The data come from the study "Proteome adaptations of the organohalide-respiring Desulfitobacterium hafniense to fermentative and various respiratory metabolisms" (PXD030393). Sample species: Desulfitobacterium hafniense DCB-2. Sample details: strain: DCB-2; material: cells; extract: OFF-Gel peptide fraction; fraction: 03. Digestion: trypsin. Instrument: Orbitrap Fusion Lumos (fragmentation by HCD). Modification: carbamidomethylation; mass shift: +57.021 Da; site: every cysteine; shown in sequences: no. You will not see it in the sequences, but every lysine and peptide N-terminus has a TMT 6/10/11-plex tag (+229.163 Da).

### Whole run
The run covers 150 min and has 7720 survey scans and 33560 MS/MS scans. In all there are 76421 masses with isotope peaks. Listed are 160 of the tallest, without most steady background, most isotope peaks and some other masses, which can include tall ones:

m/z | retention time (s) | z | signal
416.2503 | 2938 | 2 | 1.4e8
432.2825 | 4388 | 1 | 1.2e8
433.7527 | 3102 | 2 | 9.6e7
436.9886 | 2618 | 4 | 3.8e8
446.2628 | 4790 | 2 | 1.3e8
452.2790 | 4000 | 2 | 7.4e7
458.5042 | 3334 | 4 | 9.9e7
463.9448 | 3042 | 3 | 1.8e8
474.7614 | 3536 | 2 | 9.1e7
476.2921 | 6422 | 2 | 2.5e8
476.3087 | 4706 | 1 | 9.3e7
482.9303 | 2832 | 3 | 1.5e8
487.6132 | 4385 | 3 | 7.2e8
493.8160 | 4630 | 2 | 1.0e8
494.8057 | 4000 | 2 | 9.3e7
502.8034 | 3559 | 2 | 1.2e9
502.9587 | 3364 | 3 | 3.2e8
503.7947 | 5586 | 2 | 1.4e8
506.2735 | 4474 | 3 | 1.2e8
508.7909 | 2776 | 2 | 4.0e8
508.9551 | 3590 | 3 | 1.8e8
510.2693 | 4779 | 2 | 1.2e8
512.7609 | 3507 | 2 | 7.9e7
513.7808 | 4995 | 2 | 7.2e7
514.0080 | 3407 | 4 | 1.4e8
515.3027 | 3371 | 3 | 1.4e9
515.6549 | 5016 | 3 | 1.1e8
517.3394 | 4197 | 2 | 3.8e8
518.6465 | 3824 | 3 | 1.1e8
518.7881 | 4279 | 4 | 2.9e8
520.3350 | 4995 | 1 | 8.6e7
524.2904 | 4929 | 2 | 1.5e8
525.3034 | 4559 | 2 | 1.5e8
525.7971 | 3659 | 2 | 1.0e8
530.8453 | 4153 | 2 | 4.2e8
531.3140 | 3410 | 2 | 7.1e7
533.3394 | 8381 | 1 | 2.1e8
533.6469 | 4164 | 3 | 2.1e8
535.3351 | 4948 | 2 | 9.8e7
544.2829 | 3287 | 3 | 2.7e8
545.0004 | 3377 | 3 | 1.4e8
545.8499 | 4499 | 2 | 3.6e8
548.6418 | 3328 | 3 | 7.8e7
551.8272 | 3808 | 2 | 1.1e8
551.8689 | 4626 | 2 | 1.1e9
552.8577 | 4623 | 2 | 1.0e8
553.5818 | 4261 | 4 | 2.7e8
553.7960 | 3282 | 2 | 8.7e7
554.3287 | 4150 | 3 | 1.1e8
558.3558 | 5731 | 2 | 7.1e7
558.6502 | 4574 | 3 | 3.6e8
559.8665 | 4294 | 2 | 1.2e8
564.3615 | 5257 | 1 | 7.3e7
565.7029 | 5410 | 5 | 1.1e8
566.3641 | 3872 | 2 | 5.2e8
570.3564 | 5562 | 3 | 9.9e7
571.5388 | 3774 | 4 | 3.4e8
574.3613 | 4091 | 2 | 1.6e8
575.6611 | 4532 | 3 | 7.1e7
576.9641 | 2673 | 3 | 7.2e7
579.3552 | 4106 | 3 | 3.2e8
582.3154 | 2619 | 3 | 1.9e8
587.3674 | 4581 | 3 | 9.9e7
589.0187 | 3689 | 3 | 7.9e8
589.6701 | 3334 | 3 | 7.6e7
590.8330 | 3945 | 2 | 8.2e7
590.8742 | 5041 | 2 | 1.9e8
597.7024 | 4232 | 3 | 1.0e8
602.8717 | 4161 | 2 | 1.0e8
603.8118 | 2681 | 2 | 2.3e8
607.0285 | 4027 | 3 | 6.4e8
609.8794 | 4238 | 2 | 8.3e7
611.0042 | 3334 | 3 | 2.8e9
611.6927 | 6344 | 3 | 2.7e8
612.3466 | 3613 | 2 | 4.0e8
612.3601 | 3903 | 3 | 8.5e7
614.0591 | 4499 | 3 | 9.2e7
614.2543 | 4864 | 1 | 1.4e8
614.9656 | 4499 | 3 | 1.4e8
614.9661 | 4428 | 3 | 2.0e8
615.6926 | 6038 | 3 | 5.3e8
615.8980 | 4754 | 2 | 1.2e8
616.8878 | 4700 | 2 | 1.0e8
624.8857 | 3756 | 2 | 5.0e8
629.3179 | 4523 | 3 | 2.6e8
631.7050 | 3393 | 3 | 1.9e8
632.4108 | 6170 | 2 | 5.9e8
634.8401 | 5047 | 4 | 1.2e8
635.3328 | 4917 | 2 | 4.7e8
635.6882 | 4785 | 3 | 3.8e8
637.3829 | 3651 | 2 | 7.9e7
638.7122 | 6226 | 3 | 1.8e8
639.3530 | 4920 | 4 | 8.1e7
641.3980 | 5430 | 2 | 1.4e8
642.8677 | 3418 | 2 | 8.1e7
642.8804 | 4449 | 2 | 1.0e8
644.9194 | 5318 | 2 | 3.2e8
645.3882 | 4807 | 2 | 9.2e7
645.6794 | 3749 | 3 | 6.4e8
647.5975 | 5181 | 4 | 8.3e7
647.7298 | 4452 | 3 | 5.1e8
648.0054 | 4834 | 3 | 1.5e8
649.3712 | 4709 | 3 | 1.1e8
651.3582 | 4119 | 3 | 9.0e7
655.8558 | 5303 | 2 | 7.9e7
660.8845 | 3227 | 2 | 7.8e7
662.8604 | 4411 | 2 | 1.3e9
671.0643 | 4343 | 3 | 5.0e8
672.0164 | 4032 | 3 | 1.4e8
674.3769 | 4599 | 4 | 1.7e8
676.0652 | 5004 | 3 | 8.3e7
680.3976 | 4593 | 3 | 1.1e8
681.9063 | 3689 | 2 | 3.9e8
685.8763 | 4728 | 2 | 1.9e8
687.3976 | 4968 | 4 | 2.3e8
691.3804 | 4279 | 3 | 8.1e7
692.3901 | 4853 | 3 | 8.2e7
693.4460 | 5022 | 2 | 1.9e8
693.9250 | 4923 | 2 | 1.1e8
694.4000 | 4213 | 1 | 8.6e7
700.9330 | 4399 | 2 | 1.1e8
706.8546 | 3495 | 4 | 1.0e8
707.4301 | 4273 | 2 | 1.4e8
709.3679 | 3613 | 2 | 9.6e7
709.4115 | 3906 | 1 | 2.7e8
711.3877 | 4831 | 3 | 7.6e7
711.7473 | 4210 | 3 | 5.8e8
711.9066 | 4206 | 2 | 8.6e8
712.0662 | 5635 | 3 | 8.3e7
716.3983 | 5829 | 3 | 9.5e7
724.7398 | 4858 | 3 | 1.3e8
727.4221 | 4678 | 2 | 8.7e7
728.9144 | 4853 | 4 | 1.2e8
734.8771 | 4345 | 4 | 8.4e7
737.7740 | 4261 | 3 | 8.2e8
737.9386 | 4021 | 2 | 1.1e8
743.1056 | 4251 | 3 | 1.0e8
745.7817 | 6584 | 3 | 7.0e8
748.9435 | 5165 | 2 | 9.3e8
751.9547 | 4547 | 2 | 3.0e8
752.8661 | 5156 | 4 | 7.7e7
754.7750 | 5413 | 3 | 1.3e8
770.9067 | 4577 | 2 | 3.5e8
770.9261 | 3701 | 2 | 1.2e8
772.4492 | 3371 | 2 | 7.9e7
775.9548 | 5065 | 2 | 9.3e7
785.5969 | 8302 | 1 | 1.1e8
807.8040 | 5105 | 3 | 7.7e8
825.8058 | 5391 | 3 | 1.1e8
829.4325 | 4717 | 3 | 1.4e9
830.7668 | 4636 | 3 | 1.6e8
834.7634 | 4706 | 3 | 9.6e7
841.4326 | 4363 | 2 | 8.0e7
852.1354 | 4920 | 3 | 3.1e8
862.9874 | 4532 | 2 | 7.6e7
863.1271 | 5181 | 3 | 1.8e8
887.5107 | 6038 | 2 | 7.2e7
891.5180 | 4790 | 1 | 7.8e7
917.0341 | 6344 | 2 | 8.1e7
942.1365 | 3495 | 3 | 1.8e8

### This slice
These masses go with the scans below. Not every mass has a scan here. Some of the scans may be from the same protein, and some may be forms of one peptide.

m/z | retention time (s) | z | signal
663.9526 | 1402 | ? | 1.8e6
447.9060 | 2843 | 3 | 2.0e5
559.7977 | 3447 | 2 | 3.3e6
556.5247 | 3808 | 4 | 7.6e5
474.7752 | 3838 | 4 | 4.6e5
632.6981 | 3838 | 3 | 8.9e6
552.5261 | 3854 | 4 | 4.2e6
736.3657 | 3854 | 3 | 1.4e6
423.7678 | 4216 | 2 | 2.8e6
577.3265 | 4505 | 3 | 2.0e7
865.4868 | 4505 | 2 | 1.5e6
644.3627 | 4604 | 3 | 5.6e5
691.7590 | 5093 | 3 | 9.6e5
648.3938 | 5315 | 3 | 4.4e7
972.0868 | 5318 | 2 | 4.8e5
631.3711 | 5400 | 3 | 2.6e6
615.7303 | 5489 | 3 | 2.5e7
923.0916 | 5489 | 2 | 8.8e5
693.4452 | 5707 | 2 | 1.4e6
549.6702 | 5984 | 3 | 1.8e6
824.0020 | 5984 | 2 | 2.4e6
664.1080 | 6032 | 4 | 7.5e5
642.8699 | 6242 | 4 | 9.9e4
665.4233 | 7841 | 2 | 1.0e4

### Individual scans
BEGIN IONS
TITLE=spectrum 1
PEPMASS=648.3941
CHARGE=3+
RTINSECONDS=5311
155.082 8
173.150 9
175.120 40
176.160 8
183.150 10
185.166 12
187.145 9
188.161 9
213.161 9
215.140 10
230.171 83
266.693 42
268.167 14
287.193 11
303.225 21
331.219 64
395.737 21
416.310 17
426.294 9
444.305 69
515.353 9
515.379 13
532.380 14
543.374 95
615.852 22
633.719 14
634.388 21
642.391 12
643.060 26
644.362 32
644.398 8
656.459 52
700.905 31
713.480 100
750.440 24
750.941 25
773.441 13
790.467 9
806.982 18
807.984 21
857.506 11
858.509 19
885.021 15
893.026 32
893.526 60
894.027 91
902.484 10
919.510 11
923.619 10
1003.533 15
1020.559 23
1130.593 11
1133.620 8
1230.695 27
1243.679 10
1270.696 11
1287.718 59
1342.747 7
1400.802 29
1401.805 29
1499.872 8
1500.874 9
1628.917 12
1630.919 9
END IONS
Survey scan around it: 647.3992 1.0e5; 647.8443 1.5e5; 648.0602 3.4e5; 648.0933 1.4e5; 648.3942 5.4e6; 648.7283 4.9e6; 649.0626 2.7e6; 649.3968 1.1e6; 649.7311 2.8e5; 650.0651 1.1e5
Best match: TIVLGPLTEEEKR (confidence 99%)
Peak assignments: int(GP) (155.082), y1 (175.120), int(IV-CO) (185.166), int(LT-CO) (187.145), int(IV) (213.161), int(LT) (215.140), cleaved tag (230.171), y2^2 (266.693), int(LGP) (268.167), a1 (303.225), b1 (331.219), y4^2 (395.737), a2 (416.310), b2-H2O (426.294), b2 (444.305), y2-NH3 (515.353), a3 (515.379), y2 (532.380), b3 (543.374), y8^2 (615.852), precursor-H2O^3 (642.391), y9^2 (644.362), y3-NH3 (644.398), b4 (656.459), y10^2 (700.905), b5 (713.480), y11^2 (750.440), y11^2+i (750.941), y4-NH3 (773.441), y4 (790.467), y12^2 (806.982), y5-NH3 (902.484), y5 (919.510), b7 (923.619), y6-NH3 (1003.533), y6 (1020.559), y8 (1230.695), y9-NH3 (1270.696), y9 (1287.718), y10 (1400.802), y10+i (1401.805), y11 (1499.872), y11+i (1500.874)

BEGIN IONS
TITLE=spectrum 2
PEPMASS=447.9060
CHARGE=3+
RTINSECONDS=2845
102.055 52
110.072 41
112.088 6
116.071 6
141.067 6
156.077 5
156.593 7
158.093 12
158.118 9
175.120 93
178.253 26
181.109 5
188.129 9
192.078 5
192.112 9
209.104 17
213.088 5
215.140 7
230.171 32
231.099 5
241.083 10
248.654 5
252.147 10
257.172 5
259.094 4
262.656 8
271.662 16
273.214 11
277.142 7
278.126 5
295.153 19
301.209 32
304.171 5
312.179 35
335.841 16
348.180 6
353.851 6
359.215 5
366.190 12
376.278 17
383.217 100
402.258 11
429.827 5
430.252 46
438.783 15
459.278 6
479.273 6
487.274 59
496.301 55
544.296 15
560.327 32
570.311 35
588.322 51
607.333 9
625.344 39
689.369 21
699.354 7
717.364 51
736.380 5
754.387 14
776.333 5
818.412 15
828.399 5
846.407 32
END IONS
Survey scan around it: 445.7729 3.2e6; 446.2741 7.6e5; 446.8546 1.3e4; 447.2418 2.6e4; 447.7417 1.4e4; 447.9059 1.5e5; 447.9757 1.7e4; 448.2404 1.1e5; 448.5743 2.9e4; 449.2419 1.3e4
Best match: AEGTEEIAHR (confidence 99%)
Peak assignments: imm E (102.055), imm H (110.072), imm R-NH3 (112.088), y2^2 (156.593), y1-NH3 (158.093), y1 (175.120), int(AH-CO) (181.109), y3^2 (192.112), int(AH) (209.104), int(TE-H2O) (213.088), cleaved tag (230.171), int(TE) (231.099), int(EE-H2O) (241.083), y4^2 (248.654), int(EE) (259.094), a1 (273.214), y2-NH3 (295.153), b1 (301.209), y5-H2O^2 (304.171), y2 (312.179), y3-NH3 (366.190), y3 (383.217), a2 (402.258), b2 (430.252), a3 (459.278), y4-NH3 (479.273), b3 (487.274), y4 (496.301), a4 (560.327), b4-H2O (570.311), b4 (588.322), y5-H2O (607.333), y5 (625.344), a5 (689.369), b5-H2O (699.354), b5 (717.364), y6-H2O (736.380), y6 (754.387), a6 (818.412), b6-H2O (828.399), b6 (846.407)

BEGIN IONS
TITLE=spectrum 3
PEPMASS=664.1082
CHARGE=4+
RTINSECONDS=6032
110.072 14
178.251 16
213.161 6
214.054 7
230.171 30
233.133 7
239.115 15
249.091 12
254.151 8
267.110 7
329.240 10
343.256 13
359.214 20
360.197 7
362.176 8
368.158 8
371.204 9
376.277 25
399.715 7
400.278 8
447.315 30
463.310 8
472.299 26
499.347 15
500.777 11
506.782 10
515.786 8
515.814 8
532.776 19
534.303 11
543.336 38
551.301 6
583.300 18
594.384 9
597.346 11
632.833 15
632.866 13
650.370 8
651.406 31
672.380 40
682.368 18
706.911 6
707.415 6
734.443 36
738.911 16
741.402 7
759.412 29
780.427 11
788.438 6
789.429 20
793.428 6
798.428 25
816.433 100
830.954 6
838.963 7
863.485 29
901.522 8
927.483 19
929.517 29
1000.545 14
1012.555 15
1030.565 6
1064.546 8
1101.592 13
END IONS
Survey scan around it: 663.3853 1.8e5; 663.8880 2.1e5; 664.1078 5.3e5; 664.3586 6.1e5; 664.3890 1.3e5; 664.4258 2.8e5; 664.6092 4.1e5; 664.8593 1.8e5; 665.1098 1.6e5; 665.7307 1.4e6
Best match: ELAESGLTM(ox)LVVTHEM(ox)GFAK (confidence 99%)
Peak assignments: imm H (110.072), int(LV) (213.161), cleaved tag (230.171), int(TH) (239.115), int(TM(ox)) (249.091), int(HE) (267.110), b1 (359.214), int(M(ox)LV) (360.197), int(LTM(ox)) (362.176), int(THE) (368.158), y1 (376.277), y2 (447.315), b2 (472.299), y7-CH4SO^2 (500.777), y7^2 (532.776), b3 (543.336), y8-CH4SO^2 (551.301), y8^2 (583.300), y3 (594.384), y9^2 (632.833), y10-CH4SO^2 (650.370), y4 (651.406), b4 (672.380), y10^2 (682.368), y11-CH4SO^2 (706.911), y11-CH4SO^2+i (707.415), y5-CH4SO (734.443), y11^2 (738.911), b5-H2O (741.402), b5 (759.412), a6 (788.438), b6 (816.433), y6-CH4SO (863.485), a7 (901.522), y6 (927.483), b7 (929.517), y7-CH4SO (1000.545), b8-H2O (1012.555), b8 (1030.565), y7 (1064.546), y8-CH4SO (1101.592)

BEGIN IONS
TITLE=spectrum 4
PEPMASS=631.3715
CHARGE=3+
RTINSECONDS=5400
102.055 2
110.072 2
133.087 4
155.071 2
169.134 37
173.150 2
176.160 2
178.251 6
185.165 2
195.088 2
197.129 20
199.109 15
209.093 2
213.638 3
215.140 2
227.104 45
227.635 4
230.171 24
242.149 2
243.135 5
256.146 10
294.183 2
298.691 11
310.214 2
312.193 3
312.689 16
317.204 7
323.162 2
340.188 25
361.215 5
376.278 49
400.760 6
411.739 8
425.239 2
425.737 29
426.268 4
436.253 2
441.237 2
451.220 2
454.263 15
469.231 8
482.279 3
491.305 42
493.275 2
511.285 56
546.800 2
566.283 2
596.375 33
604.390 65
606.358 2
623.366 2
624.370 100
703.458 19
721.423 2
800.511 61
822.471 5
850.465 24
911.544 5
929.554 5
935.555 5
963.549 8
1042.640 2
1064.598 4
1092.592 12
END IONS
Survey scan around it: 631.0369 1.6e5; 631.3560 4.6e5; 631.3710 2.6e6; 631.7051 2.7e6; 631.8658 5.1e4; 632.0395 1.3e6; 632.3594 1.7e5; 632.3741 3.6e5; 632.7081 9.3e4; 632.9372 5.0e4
Best match: SHGLPELEPVLDK (confidence 99%)
Peak assignments: imm E (102.055), imm H (110.072), int(PV-CO) (169.134), int(HG) (195.088), int(PV) (197.129), int(PE-CO) (199.109), int(PE-H2O) (209.093), int(EL-CO) (215.140), int(PE) (227.104), b2^2 (227.635), cleaved tag (230.171), int(EL) (243.135), b3^2 (256.146), y3-NH3^2 (294.183), int(PVL) (310.214), b4^2 (312.689), b1 (317.204), int(LPE) (340.188), b5^2 (361.215), y1 (376.278), y5^2 (400.760), int(PVLD) (425.239), b6^2 (425.737), a2 (426.268), b2-H2O (436.253), b2 (454.263), int(PELE) (469.231), b7^2 (482.279), y2 (491.305), b3-H2O (493.275), b3 (511.285), b8^2 (546.800), int(PELEP) (566.283), a4 (596.375), y3 (604.390), b4-H2O (606.358), b4 (624.370), y4 (703.458), b5 (721.423), y5 (800.511), a6 (822.471), b6 (850.465), y6-H2O (911.544), y6 (929.554), a7 (935.555), b7 (963.549), y7 (1042.640), a8 (1064.598), b8 (1092.592)

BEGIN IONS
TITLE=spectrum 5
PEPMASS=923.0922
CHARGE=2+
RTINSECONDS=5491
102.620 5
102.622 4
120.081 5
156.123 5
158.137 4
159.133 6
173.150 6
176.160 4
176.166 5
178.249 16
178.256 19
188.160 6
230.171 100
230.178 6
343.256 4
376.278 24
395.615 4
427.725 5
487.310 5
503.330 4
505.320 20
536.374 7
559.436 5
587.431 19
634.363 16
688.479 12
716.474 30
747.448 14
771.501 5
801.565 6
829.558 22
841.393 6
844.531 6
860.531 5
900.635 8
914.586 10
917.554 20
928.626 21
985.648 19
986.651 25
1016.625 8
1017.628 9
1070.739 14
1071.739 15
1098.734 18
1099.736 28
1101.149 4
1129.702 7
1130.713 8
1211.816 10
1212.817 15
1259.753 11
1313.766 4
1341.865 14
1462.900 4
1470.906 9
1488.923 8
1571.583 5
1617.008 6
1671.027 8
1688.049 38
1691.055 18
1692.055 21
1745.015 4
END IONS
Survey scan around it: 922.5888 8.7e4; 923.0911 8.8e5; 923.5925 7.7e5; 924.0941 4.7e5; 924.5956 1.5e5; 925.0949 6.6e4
Best match: KELVGIIEEK (confidence 99%)
Peak assignments: cleaved tag (230.171), y1 (376.278), y2-H2O (487.310), y2 (505.320), a1 (559.436), b1 (587.431), y3 (634.363), a2 (688.479), b2 (716.474), y4 (747.448), a3 (801.565), b3 (829.558), y5 (860.531), a4 (900.635), y6 (917.554), b4 (928.626), b5 (985.648), y7 (1016.625), y7+i (1017.628), a6 (1070.739), a6+i (1071.739), b6 (1098.734), y8 (1129.702), y8+i (1130.713), b7 (1211.816)

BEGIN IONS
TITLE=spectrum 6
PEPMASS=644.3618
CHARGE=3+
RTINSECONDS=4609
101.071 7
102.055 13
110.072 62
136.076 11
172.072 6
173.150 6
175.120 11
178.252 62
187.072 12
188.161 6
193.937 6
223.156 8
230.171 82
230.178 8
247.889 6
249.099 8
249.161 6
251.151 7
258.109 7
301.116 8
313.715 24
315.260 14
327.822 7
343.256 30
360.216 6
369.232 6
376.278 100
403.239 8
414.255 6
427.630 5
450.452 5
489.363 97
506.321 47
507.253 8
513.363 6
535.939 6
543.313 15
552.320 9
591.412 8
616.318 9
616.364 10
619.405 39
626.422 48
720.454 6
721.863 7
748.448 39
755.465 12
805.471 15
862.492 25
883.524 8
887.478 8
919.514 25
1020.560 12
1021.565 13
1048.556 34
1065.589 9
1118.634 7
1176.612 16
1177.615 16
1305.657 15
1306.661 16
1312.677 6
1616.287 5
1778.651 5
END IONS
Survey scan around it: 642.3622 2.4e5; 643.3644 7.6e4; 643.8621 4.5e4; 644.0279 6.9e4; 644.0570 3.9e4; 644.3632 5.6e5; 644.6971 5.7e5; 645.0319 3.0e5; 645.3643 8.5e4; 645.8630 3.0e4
Best match: IYIEGGGEQEHLK (confidence 99%)
Peak assignments: imm Q (101.071), imm E (102.055), imm H (110.072), imm Y (136.076), int(GGG) (172.072), int(EG) (187.072), int(HL-CO) (223.156), cleaved tag (230.171), int(HL) (251.151), int(EQ) (258.109), int(EGGG) (301.116), y3^2 (313.715), a1 (315.260), b1 (343.256), y4-H2O^2 (369.232), y1 (376.278), y2 (489.363), b2 (506.321), a3 (591.412), b3 (619.405), y3 (626.422), a4 (720.454), b11^2 (721.863), b4 (748.448), y4 (755.465), b5 (805.471), b6 (862.492), y5 (883.524), b7 (919.514), a8 (1020.560), a8+i (1021.565), b8 (1048.556), b9 (1176.612), b9+i (1177.615), b10 (1305.657), b10+i (1306.661), y10 (1312.677)

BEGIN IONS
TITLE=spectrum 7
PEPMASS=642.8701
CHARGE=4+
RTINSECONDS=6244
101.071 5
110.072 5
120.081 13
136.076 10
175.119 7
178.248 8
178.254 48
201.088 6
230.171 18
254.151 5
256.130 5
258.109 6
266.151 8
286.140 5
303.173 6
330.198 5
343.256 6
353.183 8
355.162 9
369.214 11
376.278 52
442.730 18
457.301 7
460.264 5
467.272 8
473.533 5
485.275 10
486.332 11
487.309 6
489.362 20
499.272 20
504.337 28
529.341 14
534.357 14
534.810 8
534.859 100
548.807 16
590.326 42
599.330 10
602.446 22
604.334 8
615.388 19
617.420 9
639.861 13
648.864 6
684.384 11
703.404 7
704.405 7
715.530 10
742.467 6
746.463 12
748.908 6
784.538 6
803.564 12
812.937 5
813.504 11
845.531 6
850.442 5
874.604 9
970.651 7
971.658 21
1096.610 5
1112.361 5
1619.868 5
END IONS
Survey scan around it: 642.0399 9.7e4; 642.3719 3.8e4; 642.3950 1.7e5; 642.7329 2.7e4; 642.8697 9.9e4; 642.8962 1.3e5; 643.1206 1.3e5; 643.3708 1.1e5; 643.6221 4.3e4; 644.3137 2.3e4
Best match: GIAHEM(ox)LVTVAEQVVEIQK (confidence 98%)
Peak assignments: imm Q (101.071), imm H (110.072), cleaved tag (230.171), b5^2 (369.214), y1 (376.278), b6^2 (442.730), y2-NH3 (487.309), b7^2 (499.272), y2 (504.337), b8^2 (548.807), b9-H2O^2 (590.326), b9^2 (599.330), y3 (617.420), b10-H2O^2 (639.861), b10^2 (648.864), b11^2 (684.384), y4 (746.463), b12^2 (748.908), b13^2 (812.937), y5 (845.531), b8 (1096.610)

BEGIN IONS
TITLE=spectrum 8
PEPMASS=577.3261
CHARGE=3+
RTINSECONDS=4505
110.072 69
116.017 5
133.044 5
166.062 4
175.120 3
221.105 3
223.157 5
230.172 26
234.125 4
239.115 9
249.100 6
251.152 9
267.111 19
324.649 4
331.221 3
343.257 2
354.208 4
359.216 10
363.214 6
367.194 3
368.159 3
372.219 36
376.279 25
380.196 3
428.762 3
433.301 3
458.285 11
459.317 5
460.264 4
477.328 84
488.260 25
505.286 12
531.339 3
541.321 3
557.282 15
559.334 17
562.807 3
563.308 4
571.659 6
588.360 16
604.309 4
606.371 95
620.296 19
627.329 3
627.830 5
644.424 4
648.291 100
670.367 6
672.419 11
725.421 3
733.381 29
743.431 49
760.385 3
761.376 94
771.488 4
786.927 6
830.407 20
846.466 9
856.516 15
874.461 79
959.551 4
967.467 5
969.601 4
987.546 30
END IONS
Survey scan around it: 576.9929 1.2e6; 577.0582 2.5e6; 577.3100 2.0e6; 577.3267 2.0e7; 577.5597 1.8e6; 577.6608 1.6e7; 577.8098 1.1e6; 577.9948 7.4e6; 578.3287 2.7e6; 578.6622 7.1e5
Best match: EECILLHETK (confidence 99%)
Peak assignments: imm H (110.072), imm C(cam) (133.044), int(LH-CO) (223.157), cleaved tag (230.172), int(HE-CO) (239.115), int(HE-H2O) (249.100), int(LH) (251.152), int(HE) (267.111), a1 (331.221), b1 (359.216), y4-H2O^2 (363.214), int(HET) (368.159), y4^2 (372.219), y1 (376.279), int(LHE) (380.196), y5^2 (428.762), y2-H2O (459.317), a2 (460.264), y2 (477.328), b2 (488.260), b7^2 (562.807), b7^2+i (563.308), y3-H2O (588.360), y3 (606.371), a3 (620.296), b8^2 (627.329), b3 (648.291), y4-H2O (725.421), a4 (733.381), y4 (743.431), b4 (761.376), a5 (846.466), y5 (856.516), b5 (874.461), a6 (959.551), y6 (969.601), b6 (987.546)

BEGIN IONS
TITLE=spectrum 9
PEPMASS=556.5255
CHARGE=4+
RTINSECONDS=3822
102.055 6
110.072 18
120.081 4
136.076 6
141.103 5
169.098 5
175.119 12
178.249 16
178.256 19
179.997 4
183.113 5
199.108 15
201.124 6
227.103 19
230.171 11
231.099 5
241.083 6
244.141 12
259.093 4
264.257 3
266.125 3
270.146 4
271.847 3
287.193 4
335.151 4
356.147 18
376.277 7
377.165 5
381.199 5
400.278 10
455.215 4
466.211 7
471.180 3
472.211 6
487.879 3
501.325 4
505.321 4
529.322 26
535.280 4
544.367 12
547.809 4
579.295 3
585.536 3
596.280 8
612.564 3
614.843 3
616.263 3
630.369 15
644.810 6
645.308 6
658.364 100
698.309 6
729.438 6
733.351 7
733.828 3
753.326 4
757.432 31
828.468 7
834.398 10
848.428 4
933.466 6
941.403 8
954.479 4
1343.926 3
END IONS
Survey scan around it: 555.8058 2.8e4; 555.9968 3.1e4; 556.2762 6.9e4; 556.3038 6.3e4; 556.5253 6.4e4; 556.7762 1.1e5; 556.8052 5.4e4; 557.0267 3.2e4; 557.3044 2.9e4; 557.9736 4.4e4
Best match: GLEEVAPEEVTSHQH(ox)CR (confidence 50%) / GLEEVAPEEVTSH(ox)QHCR (confidence 15%)
Localization is not certain.
Peak assignments under the best match: imm E (102.055), imm H (110.072), int(AP-CO) (141.103), int(AP) (169.098), y1 (175.119), int(VT-H2O) (183.113), int(PE-CO) (199.108), int(VT) (201.124), int(PE) (227.103), cleaved tag (230.171), int(EE-CO) (231.099), int(EE-H2O) (241.083), int(EE) (259.093), int(HQ) (266.125), b1 (287.193), y2 (335.151), int(PEE) (356.147), y5^2 (377.165), b2 (400.278), int(PEEV) (455.215), y3-NH3 (471.180), a3 (501.325), b3 (529.322), y4 (616.263), a4 (630.369), b4 (658.364), y11^2 (698.309), a5 (729.438), y12^2 (733.828), y5 (753.326), b5 (757.432), b6 (828.468), y7 (941.403)

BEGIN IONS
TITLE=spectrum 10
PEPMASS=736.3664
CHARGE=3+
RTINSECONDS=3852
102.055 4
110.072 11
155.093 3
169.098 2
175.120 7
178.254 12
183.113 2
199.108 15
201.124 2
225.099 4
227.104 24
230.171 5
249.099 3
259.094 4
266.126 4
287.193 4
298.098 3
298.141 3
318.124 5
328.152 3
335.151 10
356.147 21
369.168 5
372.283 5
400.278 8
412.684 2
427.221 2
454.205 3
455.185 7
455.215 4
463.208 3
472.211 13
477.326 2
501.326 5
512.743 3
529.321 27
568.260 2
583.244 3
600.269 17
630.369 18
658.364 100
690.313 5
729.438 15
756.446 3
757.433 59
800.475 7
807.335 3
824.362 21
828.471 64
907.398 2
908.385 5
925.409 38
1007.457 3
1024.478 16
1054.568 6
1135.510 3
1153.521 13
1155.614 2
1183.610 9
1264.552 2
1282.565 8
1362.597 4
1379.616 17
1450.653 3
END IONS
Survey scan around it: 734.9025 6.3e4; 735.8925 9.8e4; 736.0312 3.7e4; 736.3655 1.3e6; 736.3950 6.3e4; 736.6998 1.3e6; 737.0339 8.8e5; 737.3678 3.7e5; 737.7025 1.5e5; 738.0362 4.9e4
Best match: GLEEVAPEEVTSHQHCR (confidence 99%)
Peak assignments: imm E (102.055), imm H (110.072), int(AP) (169.098), y1 (175.120), int(VT-H2O) (183.113), int(PE-CO) (199.108), int(VT) (201.124), int(SH) (225.099), int(PE) (227.104), cleaved tag (230.171), int(EE) (259.094), int(HQ) (266.126), b1 (287.193), int(HC) (298.098), int(APE) (298.141), y2-NH3 (318.124), y2 (335.151), int(PEE) (356.147), y5^2 (369.168), a2 (372.283), b2 (400.278), y6^2 (412.684), y7-H2O^2 (454.205), y3-NH3 (455.185), int(PEEV) (455.215), y7^2 (463.208), y3 (472.211), a3 (501.326), y8^2 (512.743), b3 (529.321), y9-H2O^2 (568.260), y4-NH3 (583.244), y4 (600.269), a4 (630.369), b4 (658.364), y11^2 (690.313), a5 (729.438), b5 (757.433), a6 (800.475), y6-NH3 (807.335), y6 (824.362), b6 (828.471), y7-H2O (907.398), y7-NH3 (908.385), y7 (925.409), y8-NH3 (1007.457), y8 (1024.478), b8 (1054.568), y9-H2O (1135.510), y9 (1153.521), a9 (1155.614), b9 (1183.610), y10-H2O (1264.552), y10 (1282.565), y11-NH3 (1362.597), y11 (1379.616), y12 (1450.653)

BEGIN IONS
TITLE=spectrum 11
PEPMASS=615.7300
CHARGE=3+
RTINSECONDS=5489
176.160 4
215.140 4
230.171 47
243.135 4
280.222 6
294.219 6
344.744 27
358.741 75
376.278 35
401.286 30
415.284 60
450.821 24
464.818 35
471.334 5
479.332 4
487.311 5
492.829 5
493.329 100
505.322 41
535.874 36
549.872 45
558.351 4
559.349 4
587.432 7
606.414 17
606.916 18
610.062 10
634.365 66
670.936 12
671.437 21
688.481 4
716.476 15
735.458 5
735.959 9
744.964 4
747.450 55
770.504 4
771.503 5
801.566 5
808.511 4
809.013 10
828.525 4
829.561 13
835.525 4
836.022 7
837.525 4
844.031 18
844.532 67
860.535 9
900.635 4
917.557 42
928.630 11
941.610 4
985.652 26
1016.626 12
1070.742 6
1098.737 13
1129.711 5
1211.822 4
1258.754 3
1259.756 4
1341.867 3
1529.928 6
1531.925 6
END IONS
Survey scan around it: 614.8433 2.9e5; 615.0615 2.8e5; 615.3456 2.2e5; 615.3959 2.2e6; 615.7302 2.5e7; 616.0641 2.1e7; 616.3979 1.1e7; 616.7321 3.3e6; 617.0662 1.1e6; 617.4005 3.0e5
The same neutral mass as scan 5, at another charge and at about the same time. Shared peaks include scan 5's y1, y2, y3, y4, y5, y6, y7 and y8.
Best match: KELVGIIEEK (confidence 99%)
Peak assignments: int(EL-CO) (215.140), cleaved tag (230.171), int(EL) (243.135), b1^2 (294.219), b2^2 (358.741), y1 (376.278), b3^2 (415.284), b4^2 (464.818), y2-H2O (487.311), b5^2 (493.329), y2 (505.322), b6^2 (549.872), b1 (587.432), b7^2 (606.414), b7^2+i (606.916), precursor-NH3^3 (610.062), y3 (634.365), b8^2 (670.936), a2 (688.481), b2 (716.476), b9^2 (735.458), y4 (747.450), a3 (801.566), b3 (829.561), y5 (860.535), a4 (900.635), y6 (917.557), b4 (928.630), b5 (985.652), y7 (1016.626), a6 (1070.742), b6 (1098.737), y8 (1129.711), b7 (1211.822), y9 (1258.754), y9+i (1259.756)

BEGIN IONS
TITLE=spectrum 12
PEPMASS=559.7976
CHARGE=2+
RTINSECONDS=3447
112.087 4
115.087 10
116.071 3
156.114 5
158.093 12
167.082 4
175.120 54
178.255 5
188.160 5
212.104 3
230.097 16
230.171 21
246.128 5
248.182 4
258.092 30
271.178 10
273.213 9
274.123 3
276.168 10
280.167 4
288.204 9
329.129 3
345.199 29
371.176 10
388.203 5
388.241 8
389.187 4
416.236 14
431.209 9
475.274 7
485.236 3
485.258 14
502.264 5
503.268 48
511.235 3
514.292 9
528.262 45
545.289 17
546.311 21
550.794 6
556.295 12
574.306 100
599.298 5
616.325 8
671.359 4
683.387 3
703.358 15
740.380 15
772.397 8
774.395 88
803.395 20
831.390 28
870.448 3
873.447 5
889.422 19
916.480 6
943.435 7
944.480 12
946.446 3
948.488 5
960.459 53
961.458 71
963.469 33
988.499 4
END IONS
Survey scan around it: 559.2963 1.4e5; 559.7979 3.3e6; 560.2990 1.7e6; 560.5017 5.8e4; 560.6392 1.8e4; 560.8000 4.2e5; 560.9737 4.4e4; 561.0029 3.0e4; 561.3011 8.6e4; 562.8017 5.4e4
Best match: DASAPCLR (confidence 99%)
Peak assignments: imm R-NH3 (112.087), y1-NH3 (158.093), y1 (175.120), int(PC-CO) (230.097), cleaved tag (230.171), int(CL-CO) (246.128), int(PC) (258.092), y2-NH3 (271.178), int(CL) (274.123), y2 (288.204), int(APC) (329.129), b1 (345.199), int(PCL) (371.176), a2 (388.241), b2 (416.236), y3-NH3 (431.209), a3 (475.274), b3-H2O (485.258), b3 (503.268), y4-NH3 (528.262), y4 (545.289), a4 (546.311), precursor-H2O^2 (550.794), b4-H2O (556.295), b4 (574.306), y5-NH3 (599.298), y5 (616.325), b5 (671.359), y6 (703.358), y7 (774.395), a6 (803.395), b6 (831.390), a7 (916.480), b7 (944.480)

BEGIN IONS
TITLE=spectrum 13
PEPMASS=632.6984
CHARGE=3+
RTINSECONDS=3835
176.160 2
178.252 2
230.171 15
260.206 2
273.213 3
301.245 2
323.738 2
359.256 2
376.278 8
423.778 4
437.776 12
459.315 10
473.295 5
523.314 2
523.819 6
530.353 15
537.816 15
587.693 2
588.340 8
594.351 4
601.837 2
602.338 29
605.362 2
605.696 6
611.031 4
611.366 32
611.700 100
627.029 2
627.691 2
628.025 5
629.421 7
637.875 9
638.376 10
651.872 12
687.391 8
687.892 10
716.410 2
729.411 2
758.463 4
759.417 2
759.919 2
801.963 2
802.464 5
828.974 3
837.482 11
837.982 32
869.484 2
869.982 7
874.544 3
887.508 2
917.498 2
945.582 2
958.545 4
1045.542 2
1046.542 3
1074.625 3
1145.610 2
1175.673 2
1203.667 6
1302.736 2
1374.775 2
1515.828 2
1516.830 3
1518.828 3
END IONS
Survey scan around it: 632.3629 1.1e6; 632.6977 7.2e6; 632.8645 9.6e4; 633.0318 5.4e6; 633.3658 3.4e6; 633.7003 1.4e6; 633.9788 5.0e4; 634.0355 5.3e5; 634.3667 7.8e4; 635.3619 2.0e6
Best match: SKAEAEEVAM(ox)K (confidence 99%)
Peak assignments: cleaved tag (230.171), y1 (376.278), b4^2 (437.776), y2-CH4SO (459.315), b5^2 (473.295), y2 (523.314), y3-CH4SO (530.353), b6^2 (537.816), y3 (594.351), b7^2 (602.338), precursor-CH4SO^3 (611.366), precursor-NH3^3 (627.029), y4-CH4SO (629.421), b8^2 (651.872), b9^2 (687.391), b9^2+i (687.892), y5-CH4SO (758.463), b4 (874.544), y6-CH4SO (887.508), b5 (945.582), y7-CH4SO (958.545), b6 (1074.625), a7 (1175.673), b7 (1203.667), b8 (1302.736)

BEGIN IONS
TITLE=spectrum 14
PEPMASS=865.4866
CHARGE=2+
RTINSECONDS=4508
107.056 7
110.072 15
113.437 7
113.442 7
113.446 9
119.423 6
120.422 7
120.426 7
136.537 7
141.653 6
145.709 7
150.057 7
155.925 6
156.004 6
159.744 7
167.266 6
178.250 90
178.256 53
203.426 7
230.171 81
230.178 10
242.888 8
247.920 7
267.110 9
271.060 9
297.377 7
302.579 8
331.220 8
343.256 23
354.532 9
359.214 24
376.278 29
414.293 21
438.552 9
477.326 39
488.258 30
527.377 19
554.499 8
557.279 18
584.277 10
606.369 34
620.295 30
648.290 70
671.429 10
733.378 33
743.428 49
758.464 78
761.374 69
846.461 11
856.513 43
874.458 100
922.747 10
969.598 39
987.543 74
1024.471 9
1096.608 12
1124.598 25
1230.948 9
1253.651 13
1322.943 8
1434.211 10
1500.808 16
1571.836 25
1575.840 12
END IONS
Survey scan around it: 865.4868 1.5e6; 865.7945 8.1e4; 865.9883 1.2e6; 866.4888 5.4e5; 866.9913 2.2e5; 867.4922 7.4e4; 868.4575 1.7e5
Same neutral mass as scan 8, in a different charge state and at about the same time. The peaks in common include scan 8's b5, b6, y1, y2, y3, y4, y5 and y6.
Best match: EECILLHETK (confidence 99%)
Peak assignments: imm H (110.072), cleaved tag (230.171), int(HE) (267.110), a1 (331.220), b1 (359.214), y1 (376.278), y2 (477.326), b2 (488.258), y3 (606.369), a3 (620.295), b3 (648.290), a4 (733.378), y4 (743.428), b4 (761.374), a5 (846.461), y5 (856.513), b5 (874.458), y6 (969.598), b6 (987.543), a7 (1096.608), b7 (1124.598), b8 (1253.651)

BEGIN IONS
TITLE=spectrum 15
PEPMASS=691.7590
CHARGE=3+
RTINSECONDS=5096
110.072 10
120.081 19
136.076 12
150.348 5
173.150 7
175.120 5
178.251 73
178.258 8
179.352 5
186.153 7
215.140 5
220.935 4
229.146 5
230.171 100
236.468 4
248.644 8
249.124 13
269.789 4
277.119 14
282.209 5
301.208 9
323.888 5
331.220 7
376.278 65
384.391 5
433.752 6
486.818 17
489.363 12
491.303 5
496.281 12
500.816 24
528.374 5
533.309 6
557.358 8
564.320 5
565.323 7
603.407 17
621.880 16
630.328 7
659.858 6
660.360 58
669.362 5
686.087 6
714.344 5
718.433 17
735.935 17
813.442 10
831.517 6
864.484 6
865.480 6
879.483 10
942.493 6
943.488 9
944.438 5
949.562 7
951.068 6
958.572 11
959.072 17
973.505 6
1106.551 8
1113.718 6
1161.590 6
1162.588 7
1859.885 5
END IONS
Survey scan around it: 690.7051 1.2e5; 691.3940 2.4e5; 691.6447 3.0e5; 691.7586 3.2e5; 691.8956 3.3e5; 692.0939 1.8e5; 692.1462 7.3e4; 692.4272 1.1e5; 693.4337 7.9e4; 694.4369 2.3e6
Best match: AVKNEIELDNLK (confidence 99%)
Peak assignments: cleaved tag (230.171), b1 (301.208), y1 (376.278), y2 (489.363), b5^2 (500.816), b6^2 (557.358), y3 (603.407), b7^2 (621.880), precursor-NH3^3 (686.087), y4 (718.433), b9^2 (735.935), y5 (831.517), b6 (1113.718)

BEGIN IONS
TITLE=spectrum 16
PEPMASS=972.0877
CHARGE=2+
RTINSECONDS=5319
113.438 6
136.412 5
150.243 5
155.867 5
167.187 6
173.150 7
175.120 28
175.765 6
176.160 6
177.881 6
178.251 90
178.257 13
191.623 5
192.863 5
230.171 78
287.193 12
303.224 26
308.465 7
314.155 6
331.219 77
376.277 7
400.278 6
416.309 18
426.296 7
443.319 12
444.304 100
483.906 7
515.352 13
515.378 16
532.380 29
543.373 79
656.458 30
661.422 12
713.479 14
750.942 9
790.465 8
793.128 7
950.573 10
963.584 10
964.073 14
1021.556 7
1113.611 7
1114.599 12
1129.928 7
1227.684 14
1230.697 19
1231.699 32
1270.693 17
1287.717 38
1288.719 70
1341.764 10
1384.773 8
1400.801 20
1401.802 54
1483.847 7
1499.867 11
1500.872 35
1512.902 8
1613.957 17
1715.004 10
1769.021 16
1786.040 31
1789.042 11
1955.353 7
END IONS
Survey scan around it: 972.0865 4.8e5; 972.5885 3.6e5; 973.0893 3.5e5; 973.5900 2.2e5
The same neutral mass as scan 1, at another charge and at about the same time. The peaks in common include that scan's b5, y1, y2, y4, y8, y9, y10 and y11.
Best match: TIVLGPLTEEEKR (confidence 99%)
Peak assignments: y1 (175.120), cleaved tag (230.171), a1 (303.224), b1 (331.219), a2 (416.309), b2-H2O (426.296), b2 (444.304), y2-NH3 (515.352), a3 (515.378), y2 (532.380), b3 (543.373), b4 (656.458), y3 (661.422), b5 (713.479), y4 (790.465), y8 (1230.697), y9-NH3 (1270.693), y9 (1287.717), y10 (1400.801), y11 (1499.867)

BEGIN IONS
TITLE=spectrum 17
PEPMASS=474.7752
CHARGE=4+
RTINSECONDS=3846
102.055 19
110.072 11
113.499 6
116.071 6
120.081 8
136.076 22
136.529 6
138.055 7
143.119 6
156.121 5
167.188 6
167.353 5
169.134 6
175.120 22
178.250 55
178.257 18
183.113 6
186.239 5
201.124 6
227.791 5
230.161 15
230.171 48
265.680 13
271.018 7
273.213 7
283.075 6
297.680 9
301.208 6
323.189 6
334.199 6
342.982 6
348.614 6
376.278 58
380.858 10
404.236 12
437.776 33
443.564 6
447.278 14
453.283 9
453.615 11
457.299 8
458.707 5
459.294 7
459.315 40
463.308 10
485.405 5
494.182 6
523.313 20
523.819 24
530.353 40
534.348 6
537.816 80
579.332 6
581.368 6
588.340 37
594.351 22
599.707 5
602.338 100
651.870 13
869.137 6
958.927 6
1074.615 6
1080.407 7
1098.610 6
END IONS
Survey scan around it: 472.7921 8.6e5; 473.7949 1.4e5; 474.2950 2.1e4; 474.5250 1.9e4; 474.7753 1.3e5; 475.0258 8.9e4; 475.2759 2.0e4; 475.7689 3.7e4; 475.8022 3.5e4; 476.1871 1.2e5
Same neutral mass as scan 13, in a different charge state and at about the same time. Recurring here: that scan's b4^2, b6^2, b7^2, b8^2, y1, y2 and y3.
Best match: SKAEAEEVAM(ox)K (confidence 98%)
Peak assignments: imm E (102.055), cleaved tag (230.171), y3-CH4SO^2 (265.680), y3^2 (297.680), y1 (376.278), b4^2 (437.776), y2-CH4SO (459.315), y2 (523.313), y3-CH4SO (530.353), b6^2 (537.816), y3 (594.351), b7^2 (602.338), b8^2 (651.870)

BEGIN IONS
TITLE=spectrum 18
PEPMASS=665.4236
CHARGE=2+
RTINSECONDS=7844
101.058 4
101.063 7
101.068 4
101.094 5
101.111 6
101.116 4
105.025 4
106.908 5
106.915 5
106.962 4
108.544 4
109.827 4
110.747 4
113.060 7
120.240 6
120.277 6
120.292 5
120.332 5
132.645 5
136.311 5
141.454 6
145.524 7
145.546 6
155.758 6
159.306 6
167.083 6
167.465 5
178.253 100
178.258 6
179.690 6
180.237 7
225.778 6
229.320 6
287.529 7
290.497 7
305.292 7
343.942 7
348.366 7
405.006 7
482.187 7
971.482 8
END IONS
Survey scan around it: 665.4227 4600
Best match: unidentified

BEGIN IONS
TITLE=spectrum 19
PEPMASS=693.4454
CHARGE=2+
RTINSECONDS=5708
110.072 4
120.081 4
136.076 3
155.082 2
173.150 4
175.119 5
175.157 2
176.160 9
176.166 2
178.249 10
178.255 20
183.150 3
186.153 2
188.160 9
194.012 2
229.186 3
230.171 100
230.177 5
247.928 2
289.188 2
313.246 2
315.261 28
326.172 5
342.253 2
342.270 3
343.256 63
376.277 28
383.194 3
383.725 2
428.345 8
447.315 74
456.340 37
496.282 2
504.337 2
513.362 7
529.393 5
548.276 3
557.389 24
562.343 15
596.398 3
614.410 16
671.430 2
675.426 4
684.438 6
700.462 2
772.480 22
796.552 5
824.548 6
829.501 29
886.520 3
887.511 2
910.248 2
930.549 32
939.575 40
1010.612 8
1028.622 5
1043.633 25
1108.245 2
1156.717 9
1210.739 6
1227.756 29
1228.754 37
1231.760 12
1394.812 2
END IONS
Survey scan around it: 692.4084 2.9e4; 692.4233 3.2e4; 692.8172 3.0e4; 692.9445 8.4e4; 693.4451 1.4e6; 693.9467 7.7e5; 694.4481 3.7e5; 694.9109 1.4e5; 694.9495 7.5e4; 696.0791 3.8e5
Best match: LLTGPLDAK (confidence 99%)
Peak assignments: int(GP) (155.082), cleaved tag (230.171), a1 (315.261), int(PLD) (326.172), b1 (343.256), y1 (376.277), int(GPLD) (383.194), a2 (428.345), y2 (447.315), b2 (456.340), a3 (529.393), b3 (557.389), y3 (562.343), b4-H2O (596.398), b4 (614.410), y4 (675.426), precursor-H2O^2 (684.438), y5 (772.480), a6 (796.552), b6 (824.548), y6 (829.501), y7 (930.549), b7 (939.575), b8 (1010.612), y8 (1043.633)

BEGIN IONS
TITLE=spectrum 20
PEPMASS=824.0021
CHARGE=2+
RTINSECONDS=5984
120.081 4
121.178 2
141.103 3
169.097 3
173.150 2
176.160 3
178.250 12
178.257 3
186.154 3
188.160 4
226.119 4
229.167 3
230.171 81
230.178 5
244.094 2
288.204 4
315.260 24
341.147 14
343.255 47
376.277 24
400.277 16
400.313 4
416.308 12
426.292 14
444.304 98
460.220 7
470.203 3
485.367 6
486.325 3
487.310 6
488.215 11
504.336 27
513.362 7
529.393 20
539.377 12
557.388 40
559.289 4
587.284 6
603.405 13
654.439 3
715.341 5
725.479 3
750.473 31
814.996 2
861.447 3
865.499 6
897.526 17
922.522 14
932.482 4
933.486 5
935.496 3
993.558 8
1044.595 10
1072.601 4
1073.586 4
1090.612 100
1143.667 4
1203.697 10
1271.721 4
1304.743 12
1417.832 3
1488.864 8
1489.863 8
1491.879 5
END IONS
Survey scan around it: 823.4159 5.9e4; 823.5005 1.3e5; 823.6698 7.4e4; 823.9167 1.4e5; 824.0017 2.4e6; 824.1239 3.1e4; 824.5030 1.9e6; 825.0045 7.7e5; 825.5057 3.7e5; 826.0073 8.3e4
Best match: LTIPAGDFVQK (confidence 99%)
Peak assignments: imm F (120.081), int(PA-CO) (141.103), int(PA) (169.097), int(PAG) (226.119), cleaved tag (230.171), int(AGD) (244.094), a1 (315.260), int(PAGD) (341.147), b1 (343.255), y1 (376.277), a2 (416.308), b2-H2O (426.292), b2 (444.304), y2-H2O (486.325), y2-NH3 (487.310), int(PAGDF) (488.215), y2 (504.336), a3 (529.393), b3-H2O (539.377), b3 (557.388), int(PAGDFV) (587.284), y3 (603.405), b4 (654.439), b5 (725.479), y4 (750.473), precursor-H2O^2 (814.996), y5 (865.499), b7 (897.526), y6 (922.522), y7 (993.558), b8 (1044.595), y8-H2O (1072.601), y8-NH3 (1073.586), y8 (1090.612), b9 (1143.667), y9 (1203.697), b10 (1271.721), y10 (1304.743)

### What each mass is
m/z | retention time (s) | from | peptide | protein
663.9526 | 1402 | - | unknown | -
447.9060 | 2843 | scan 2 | AEGTEEIAHR | DUF4317 family protein (B8FUA8)
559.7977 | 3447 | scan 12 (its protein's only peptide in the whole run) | DASAPCLR | dTDP-4-dehydrorhamnose 3,5-epimerase (B8FVS1) (rests on one peptide)
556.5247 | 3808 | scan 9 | GLEEVAPEEVTSHQH(ox)CR (uncertain) | Methyl-accepting chemotaxis sensory transducer (B8FVN3), if the peptide is right
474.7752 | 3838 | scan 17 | SKAEAEEVAM(ox)K | ABC transporter related (B8FT95)
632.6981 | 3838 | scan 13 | SKAEAEEVAM(ox)K | ABC transporter related (B8FT95)
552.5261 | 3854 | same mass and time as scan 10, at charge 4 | GLEEVAPEEVTSHQHCR | Methyl-accepting chemotaxis sensory transducer (B8FVN3)
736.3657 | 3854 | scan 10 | GLEEVAPEEVTSHQHCR | Methyl-accepting chemotaxis sensory transducer (B8FVN3)
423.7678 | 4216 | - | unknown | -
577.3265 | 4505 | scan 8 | EECILLHETK | Rhamnan synthesis F (B8FVR3)
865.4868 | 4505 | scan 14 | EECILLHETK | Rhamnan synthesis F (B8FVR3)
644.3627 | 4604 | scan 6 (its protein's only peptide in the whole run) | IYIEGGGEQEHLK | DUF4276 family protein (B8FZ90) (rests on one peptide)
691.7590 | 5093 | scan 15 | AVKNEIELDNLK | Peptidase M24 (B8FWU0)
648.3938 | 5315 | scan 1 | TIVLGPLTEEEKR | Peptidase M24 (B8FWU0)
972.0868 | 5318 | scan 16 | TIVLGPLTEEEKR | Peptidase M24 (B8FWU0)
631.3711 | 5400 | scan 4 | SHGLPELEPVLDK | histidine kinase (B8FY92)
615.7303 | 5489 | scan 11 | KELVGIIEEK | Rhamnan synthesis F (B8FVR3)
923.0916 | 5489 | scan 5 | KELVGIIEEK | Rhamnan synthesis F (B8FVR3)
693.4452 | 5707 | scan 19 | LLTGPLDAK | DUF4317 family protein (B8FUA8)
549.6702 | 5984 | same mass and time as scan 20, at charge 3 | LTIPAGDFVQK | Flagellar hook protein FlgE (B8FTP1)
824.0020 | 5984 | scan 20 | LTIPAGDFVQK | Flagellar hook protein FlgE (B8FTP1)
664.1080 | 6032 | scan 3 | ELAESGLTM(ox)LVVTHEM(ox)GFAK | ABC transporter related (B8FT95)
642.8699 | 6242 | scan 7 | GIAHEM(ox)LVTVAEQVVEIQK | pyrH
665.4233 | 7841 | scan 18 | unknown | -

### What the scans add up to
- Scans 1, 15 and 16: 2 peptides of Peptidase M24 (Dhaf_4587, B8FWU0). These scans cover residues 300-311 and 410-422 of its 590 residues.
- Scans 2 and 19: 2 peptides of DUF4317 family protein (Dhaf_2494, B8FUA8). These scans cover residues 63-71 and 101-110 of its 387 residues.
- Scans 3, 13 and 17: 2 peptides of ABC transporter related (Dhaf_2298, B8FT95). These scans cover residues 112-122 and 184-203 of its 247 residues.
- Scans 5, 8, 11 and 14: 2 peptides of Rhamnan synthesis F (Dhaf_4462, B8FVR3). These scans cover residues 165-174 and 328-337 of its 606 residues.